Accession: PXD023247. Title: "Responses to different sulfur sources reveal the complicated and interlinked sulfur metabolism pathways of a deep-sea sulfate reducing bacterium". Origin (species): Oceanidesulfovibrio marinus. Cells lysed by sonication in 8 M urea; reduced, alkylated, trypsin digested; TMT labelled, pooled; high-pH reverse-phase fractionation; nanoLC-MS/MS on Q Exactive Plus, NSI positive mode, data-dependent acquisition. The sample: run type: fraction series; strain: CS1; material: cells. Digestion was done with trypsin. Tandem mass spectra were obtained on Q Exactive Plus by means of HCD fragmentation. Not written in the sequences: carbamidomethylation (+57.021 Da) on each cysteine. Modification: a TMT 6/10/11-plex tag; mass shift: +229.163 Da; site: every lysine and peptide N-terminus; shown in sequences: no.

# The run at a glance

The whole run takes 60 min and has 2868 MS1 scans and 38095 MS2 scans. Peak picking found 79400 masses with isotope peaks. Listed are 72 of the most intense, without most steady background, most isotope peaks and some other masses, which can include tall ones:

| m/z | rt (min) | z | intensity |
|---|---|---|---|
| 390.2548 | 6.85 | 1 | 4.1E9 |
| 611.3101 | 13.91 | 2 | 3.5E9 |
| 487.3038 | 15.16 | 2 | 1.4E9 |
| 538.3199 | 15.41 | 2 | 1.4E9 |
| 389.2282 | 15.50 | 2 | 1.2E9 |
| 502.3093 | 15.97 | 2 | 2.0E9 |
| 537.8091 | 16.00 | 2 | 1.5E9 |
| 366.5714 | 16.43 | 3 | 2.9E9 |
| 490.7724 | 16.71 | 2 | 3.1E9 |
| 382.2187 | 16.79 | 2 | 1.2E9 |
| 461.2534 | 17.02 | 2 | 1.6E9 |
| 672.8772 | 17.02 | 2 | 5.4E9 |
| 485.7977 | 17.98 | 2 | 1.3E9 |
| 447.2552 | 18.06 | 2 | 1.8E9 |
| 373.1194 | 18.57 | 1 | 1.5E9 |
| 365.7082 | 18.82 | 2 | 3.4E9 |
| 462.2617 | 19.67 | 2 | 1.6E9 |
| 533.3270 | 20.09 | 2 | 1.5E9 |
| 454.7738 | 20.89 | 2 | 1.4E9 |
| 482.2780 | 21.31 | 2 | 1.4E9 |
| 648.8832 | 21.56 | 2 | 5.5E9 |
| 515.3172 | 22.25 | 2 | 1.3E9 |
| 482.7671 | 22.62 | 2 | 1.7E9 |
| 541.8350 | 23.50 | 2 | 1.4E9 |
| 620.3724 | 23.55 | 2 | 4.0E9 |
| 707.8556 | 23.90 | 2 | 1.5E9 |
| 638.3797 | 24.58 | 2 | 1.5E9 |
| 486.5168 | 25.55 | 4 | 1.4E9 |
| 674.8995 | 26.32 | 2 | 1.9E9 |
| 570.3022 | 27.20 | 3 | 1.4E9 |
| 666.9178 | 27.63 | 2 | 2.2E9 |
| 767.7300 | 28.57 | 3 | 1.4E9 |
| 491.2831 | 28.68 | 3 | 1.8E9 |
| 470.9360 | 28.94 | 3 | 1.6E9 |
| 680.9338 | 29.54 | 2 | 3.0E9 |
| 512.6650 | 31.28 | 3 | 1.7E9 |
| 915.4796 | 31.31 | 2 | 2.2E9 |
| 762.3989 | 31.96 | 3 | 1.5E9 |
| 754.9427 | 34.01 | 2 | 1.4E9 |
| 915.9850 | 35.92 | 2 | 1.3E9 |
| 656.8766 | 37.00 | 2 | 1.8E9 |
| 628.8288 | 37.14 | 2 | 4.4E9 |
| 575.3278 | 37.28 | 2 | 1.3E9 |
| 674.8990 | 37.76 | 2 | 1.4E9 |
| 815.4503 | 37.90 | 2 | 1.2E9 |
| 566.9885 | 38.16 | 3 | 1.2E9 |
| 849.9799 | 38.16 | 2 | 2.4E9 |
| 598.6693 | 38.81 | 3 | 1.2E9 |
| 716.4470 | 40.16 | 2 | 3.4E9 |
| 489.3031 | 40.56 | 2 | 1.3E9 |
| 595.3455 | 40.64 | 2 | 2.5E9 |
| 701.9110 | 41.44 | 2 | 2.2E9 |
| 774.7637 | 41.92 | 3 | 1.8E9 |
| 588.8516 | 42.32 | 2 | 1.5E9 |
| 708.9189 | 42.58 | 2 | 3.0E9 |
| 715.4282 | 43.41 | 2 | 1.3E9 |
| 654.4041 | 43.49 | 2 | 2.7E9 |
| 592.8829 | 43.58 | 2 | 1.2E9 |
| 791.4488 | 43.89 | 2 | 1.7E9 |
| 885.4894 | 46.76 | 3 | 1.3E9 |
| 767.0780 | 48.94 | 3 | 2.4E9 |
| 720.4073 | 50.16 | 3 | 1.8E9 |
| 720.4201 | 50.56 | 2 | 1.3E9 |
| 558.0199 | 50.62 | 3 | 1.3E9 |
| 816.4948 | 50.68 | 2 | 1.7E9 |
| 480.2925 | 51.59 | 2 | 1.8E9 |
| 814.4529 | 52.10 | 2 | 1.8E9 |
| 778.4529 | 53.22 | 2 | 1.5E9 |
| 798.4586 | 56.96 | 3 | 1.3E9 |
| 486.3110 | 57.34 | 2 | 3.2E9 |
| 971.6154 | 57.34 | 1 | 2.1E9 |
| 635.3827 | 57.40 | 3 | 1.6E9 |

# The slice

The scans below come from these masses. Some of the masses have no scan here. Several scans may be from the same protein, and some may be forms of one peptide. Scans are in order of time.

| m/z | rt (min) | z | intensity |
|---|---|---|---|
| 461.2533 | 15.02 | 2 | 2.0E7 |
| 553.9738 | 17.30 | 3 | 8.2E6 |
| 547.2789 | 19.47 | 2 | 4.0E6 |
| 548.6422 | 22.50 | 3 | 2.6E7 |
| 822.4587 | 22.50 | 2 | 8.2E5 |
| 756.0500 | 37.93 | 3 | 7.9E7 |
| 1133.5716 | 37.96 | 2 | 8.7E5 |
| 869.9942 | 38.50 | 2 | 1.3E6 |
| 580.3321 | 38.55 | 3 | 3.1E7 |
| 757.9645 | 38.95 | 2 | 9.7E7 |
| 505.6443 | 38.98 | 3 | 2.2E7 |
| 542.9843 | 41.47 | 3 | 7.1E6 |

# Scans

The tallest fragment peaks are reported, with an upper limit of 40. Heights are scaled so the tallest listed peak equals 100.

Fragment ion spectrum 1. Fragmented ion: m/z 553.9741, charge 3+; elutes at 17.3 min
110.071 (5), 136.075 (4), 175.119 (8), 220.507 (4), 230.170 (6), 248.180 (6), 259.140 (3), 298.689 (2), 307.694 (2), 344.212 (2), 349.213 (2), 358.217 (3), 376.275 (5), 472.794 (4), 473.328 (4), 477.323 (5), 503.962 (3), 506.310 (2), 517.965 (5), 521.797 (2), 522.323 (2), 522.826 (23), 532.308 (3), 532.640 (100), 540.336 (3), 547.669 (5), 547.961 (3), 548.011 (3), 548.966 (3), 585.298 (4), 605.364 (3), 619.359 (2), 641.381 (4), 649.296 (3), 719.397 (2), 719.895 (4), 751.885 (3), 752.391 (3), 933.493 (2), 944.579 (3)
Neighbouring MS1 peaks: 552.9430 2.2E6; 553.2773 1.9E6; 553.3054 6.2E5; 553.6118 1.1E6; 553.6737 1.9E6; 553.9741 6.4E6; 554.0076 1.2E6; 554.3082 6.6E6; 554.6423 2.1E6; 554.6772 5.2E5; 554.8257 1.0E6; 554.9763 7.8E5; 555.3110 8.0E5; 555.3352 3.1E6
Best candidate: GGPVTITRPEM[+15.9949]TR 0.90
From: NAD-dependent epimerase/dehydratase family protein (E8L03_01300, A0ABX6NAL7)
Fragment matches: {"y1": 175.119, "intact tag": 230.170, "y2-17": 259.140, "b2": 344.212, "b8^2+": 506.310, "b4-18": 522.323, "precursor-64^3+": 532.640, "b4": 540.336, "y5-64": 585.298, "b10^2+": 619.359, "b5": 641.381, "y5": 649.296}

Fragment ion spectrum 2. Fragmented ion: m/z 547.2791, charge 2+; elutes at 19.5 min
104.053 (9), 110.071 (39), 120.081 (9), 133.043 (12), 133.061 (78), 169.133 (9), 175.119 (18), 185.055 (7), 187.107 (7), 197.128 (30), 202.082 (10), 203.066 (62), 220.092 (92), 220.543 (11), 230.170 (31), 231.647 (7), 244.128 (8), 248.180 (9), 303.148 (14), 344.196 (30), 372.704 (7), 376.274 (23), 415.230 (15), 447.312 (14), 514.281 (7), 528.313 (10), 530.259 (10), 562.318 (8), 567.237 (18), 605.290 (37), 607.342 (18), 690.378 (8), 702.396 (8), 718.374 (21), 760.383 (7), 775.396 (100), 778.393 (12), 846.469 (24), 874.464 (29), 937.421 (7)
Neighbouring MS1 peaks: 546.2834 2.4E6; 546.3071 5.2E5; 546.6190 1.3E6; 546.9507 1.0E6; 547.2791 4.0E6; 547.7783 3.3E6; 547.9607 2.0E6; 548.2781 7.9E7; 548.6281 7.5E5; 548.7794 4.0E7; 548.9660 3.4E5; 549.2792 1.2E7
Best candidate: TNCLGVSN 0.99
From: NAD-dependent epimerase/dehydratase family protein (E8L03_01300, A0ABX6NAL7)
Fragment matches: {"imm(C(cam))": 133.043, "y1": 133.061, "int(VS)": 187.107, "y2-18": 202.082, "y2-17": 203.066, "y2": 220.092, "intact tag": 230.170, "int(GVS)": 244.128, "b3": 605.290, "a4": 690.378, "b4": 718.374, "b5": 775.396, "a6": 846.469, "b6": 874.464}

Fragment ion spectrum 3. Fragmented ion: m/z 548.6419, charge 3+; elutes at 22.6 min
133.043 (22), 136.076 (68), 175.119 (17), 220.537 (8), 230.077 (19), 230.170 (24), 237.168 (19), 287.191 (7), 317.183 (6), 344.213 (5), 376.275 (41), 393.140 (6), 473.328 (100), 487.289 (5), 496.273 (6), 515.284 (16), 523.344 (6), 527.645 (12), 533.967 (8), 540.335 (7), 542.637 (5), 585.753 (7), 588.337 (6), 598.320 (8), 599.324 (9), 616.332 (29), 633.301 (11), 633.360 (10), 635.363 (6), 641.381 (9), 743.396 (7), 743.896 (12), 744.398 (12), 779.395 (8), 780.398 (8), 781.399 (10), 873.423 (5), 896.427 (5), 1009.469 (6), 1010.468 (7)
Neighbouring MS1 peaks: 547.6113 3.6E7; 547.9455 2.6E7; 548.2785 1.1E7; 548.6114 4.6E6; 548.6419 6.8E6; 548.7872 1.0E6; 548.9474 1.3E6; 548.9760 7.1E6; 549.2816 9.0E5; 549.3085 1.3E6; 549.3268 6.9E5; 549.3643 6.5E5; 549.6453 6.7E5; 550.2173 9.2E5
Compared with scan 1, this peptide measures about 16.00 Da lighter. Recurring here: that scan's b2, b4, b5 and y1. Moved by the same mass: scan 1's y5 to 633.301.
Best candidate: GGPVTITRPEMTR 0.90
From: NAD-dependent epimerase/dehydratase family protein (E8L03_01300, A0ABX6NAL7)
Fragment matches: {"y1": 175.119, "intact tag": 230.170, "b1": 287.191, "b2": 344.213, "b4": 540.335, "precursor-18^3+": 542.637, "y5": 633.301, "b5": 641.381, "y7-17": 873.423}

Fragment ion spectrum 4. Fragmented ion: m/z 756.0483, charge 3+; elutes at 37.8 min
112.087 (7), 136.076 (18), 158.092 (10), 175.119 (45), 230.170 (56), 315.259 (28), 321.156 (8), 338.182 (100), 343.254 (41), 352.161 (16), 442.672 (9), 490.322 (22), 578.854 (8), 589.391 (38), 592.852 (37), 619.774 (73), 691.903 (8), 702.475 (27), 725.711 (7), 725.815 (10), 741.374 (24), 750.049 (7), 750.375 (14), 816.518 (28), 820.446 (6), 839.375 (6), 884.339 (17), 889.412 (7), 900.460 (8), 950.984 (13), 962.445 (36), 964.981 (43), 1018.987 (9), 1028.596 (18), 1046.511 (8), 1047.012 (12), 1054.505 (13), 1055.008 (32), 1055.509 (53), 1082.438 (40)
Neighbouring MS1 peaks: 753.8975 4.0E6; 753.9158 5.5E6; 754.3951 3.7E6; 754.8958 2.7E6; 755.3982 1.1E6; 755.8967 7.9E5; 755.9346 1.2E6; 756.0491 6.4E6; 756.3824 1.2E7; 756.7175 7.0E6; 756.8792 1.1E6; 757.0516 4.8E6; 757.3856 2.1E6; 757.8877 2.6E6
Best candidate: IFVINPDRPTPCCEYR 0.99
From: Carbon starvation protein A (DQK91_07915, A0A6P1ZIV6)
Fragment matches: {"imm(R-17)": 112.087, "imm(Y)": 136.076, "y1-17": 158.092, "y1": 175.119, "intact tag": 230.170, "a1": 315.259, "y2-17": 321.156, "y2": 338.182, "b1": 343.254, "y6^2+": 442.672, "b2": 490.322, "b3": 589.391, "b8^2+": 592.852, "y9^2+": 619.774, "b10^2+": 691.903, "b4": 702.475, "y11^2+": 725.815, "precursor-18^3+": 750.049, "precursor-17^3+": 750.375, "b5": 816.518, "b12^2+": 820.446, "y13^2+": 839.375, "y6": 884.339, "b13^2+": 900.460, "y15^2+": 962.445, "b14^2+": 964.981, "b7": 1028.596, "b15^2+": 1046.511, "b15^2+ 13C": 1047.012, "y8": 1082.438}

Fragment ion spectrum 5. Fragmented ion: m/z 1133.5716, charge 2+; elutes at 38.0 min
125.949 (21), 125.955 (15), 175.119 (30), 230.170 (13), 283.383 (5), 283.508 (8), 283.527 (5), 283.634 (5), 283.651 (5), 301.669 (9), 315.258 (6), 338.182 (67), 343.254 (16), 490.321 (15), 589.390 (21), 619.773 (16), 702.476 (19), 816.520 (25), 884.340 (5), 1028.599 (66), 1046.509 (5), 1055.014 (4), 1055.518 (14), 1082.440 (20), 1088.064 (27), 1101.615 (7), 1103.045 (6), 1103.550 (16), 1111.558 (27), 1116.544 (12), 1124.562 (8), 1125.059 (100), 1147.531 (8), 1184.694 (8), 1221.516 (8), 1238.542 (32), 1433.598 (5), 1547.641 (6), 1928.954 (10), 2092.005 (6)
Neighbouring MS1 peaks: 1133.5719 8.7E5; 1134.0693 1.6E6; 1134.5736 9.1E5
Same neutral mass as scan 4, at another charge and at about the same time. Recurring here: scan 4's b5, b7, b15^2+, y1, y2, y6, y8 and y9^2+.
Best candidate: IFVINPDRPTPCCEYR 0.99
From: Carbon starvation protein A (DQK91_07915, A0A6P1ZIV6)
Fragment matches: {"y1": 175.119, "intact tag": 230.170, "a1": 315.258, "y2": 338.182, "b1": 343.254, "b2": 490.321, "b3": 589.390, "y9^2+": 619.773, "b4": 702.476, "b5": 816.520, "y6": 884.340, "b7": 1028.599, "b15^2+": 1046.509, "y8": 1082.440, "precursor-18^2+": 1124.562, "precursor-17^2+": 1125.059, "b8": 1184.694, "y9-17": 1221.516, "y9": 1238.542, "y11-17": 1433.598, "y12-17": 1547.641, "b14": 1928.954, "b15": 2092.005}

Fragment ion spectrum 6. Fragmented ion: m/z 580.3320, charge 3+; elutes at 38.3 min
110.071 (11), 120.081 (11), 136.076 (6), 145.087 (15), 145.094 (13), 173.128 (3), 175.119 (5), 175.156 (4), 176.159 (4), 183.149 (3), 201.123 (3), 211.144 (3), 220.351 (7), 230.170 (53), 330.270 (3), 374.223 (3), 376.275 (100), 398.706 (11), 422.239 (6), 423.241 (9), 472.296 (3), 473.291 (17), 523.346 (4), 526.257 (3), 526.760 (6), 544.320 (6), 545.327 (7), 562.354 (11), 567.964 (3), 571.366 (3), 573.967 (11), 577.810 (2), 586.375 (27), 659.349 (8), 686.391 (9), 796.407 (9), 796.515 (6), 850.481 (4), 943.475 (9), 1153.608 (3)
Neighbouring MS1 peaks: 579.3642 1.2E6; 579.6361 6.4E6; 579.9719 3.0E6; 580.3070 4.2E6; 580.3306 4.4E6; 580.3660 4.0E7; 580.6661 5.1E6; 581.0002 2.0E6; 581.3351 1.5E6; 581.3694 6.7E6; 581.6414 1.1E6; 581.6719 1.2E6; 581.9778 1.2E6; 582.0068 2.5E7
Best candidate: GSVIPLFHDQIQR 0.99
From: NAD-dependent epimerase/dehydratase family protein (E8L03_01300, A0ABX6NAL7)
Fragment matches: {"imm(H)": 110.071, "imm(F)": 120.081, "y1": 175.119, "intact tag": 230.170, "b2": 374.223, "y6^2+": 398.706, "b3": 473.291, "y4": 544.320, "b4": 586.375, "y5": 659.349, "y6": 796.407, "b6": 796.515, "y7": 943.475, "y9": 1153.608}

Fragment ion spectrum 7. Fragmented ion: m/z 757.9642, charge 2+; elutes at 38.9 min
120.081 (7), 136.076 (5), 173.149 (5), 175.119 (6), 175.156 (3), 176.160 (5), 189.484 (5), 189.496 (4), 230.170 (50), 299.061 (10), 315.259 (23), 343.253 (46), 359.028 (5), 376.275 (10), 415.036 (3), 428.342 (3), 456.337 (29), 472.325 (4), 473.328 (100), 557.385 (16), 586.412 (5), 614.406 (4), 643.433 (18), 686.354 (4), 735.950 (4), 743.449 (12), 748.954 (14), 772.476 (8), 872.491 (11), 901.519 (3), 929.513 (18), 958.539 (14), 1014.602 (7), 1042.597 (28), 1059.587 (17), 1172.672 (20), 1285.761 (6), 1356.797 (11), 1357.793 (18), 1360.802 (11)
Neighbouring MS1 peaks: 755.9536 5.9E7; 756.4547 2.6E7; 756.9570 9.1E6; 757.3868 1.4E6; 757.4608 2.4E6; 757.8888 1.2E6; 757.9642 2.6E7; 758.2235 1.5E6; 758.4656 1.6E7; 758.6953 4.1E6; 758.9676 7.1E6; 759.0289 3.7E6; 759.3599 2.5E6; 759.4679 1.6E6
Best candidate: ILTGEEGLPK 0.99
From: NAD-dependent epimerase/dehydratase family protein (E8L03_01300, A0ABX6NAL7)
Fragment matches: {"intact tag": 230.170, "a1": 315.259, "b1": 343.253, "y1": 376.275, "a2": 428.342, "b2": 456.337, "y2": 473.328, "b3": 557.385, "y3": 586.412, "b4": 614.406, "y4": 643.433, "b5": 743.449, "precursor-18^2+": 748.954, "y5": 772.476, "b6": 872.491, "y6": 901.519, "b7": 929.513, "y7": 958.539, "a8": 1014.602, "b8": 1042.597, "y8": 1059.587, "y9": 1172.672}

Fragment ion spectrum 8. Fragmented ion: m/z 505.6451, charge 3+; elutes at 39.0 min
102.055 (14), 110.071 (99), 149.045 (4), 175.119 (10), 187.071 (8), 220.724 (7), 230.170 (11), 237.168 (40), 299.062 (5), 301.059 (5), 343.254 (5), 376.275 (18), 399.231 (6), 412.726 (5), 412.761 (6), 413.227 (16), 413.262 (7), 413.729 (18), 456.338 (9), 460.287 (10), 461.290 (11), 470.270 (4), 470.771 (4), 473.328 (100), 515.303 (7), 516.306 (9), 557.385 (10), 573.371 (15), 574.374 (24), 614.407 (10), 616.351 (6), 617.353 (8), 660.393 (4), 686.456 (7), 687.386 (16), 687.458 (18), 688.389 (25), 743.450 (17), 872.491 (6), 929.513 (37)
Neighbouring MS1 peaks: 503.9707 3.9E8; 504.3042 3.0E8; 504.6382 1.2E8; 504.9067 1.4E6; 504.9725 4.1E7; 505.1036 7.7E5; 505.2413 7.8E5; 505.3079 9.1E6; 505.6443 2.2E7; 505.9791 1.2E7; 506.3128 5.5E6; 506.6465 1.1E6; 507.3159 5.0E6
The same neutral mass as scan 7, in a different charge state and at about the same time. The peaks in common include scan 7's b2, b3, b4, b5, b6, b7, y1 and y2.
Best candidate: ILTGEEGLPK 0.99
From: NAD-dependent epimerase/dehydratase family protein (E8L03_01300, A0ABX6NAL7)
Fragment matches: {"imm(E)": 102.055, "int(GE)": 187.071, "intact tag": 230.170, "y2^2+": 237.168, "b1": 343.254, "y1": 376.275, "b2": 456.338, "y7-18^2+": 470.771, "y2": 473.328, "b3": 557.385, "b4": 614.407, "b5": 743.450, "b6": 872.491, "b7": 929.513}

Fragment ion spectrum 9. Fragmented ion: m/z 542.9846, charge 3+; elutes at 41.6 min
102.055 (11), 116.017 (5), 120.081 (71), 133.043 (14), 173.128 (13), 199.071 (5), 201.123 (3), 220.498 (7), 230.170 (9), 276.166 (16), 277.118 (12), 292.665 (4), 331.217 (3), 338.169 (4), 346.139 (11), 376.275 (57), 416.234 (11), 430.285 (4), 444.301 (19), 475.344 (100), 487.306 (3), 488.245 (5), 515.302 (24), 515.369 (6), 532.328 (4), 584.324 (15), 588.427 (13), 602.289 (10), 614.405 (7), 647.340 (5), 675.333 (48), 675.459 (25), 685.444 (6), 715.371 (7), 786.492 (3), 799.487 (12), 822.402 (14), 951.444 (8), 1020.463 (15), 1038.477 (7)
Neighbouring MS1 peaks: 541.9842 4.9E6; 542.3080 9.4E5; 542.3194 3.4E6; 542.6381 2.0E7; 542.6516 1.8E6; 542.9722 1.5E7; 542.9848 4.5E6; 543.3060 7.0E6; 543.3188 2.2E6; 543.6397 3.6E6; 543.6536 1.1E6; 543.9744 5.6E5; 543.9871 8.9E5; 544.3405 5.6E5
Best candidate: TVIAANILNPDTR 0.90
From: NAD-dependent epimerase/dehydratase family protein (E8L03_01300, A0ABX6NAL7)
Fragment matches: {"intact tag": 230.170, "y2": 276.166, "b1": 331.217, "b2": 430.285, "y4": 488.245, "a3": 515.369, "y5": 602.289, "b4": 614.405, "b5": 685.444, "y6": 715.371, "b6": 799.487}

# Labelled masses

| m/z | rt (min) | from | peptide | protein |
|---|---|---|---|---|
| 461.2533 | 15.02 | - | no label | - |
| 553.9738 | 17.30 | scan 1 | GGPVTITRPEM[+15.9949]TR | NAD-dependent epimerase/dehydratase family protein (A0ABX6NAL7) |
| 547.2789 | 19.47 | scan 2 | TNCLGVSN | NAD-dependent epimerase/dehydratase family protein (A0ABX6NAL7) |
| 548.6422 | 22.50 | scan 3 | GGPVTITRPEMTR | NAD-dependent epimerase/dehydratase family protein (A0ABX6NAL7) |
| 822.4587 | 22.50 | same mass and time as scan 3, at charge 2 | GGPVTITRPEMTR | NAD-dependent epimerase/dehydratase family protein (A0ABX6NAL7) |
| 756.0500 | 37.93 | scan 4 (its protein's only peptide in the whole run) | IFVINPDRPTPCCEYR | Carbon starvation protein A (A0A6P1ZIV6) (rests on one peptide) |
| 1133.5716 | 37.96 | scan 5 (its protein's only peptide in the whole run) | IFVINPDRPTPCCEYR | Carbon starvation protein A (A0A6P1ZIV6) (rests on one peptide) |
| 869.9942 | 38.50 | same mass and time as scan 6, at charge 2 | GSVIPLFHDQIQR | NAD-dependent epimerase/dehydratase family protein (A0ABX6NAL7) |
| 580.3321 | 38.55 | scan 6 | GSVIPLFHDQIQR | NAD-dependent epimerase/dehydratase family protein (A0ABX6NAL7) |
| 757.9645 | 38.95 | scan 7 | ILTGEEGLPK | NAD-dependent epimerase/dehydratase family protein (A0ABX6NAL7) |
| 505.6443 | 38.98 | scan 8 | ILTGEEGLPK | NAD-dependent epimerase/dehydratase family protein (A0ABX6NAL7) |
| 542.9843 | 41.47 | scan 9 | TVIAANILNPDTR | NAD-dependent epimerase/dehydratase family protein (A0ABX6NAL7) |

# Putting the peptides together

- Scans 1, 2, 3, 6, 7, 8 and 9: 5 peptides of NAD-dependent epimerase/dehydratase family protein (E8L03_01300, A0ABX6NAL7). These scans cover residues 25-34, 117-124, 164-176 and 190-215 of its 342 residues.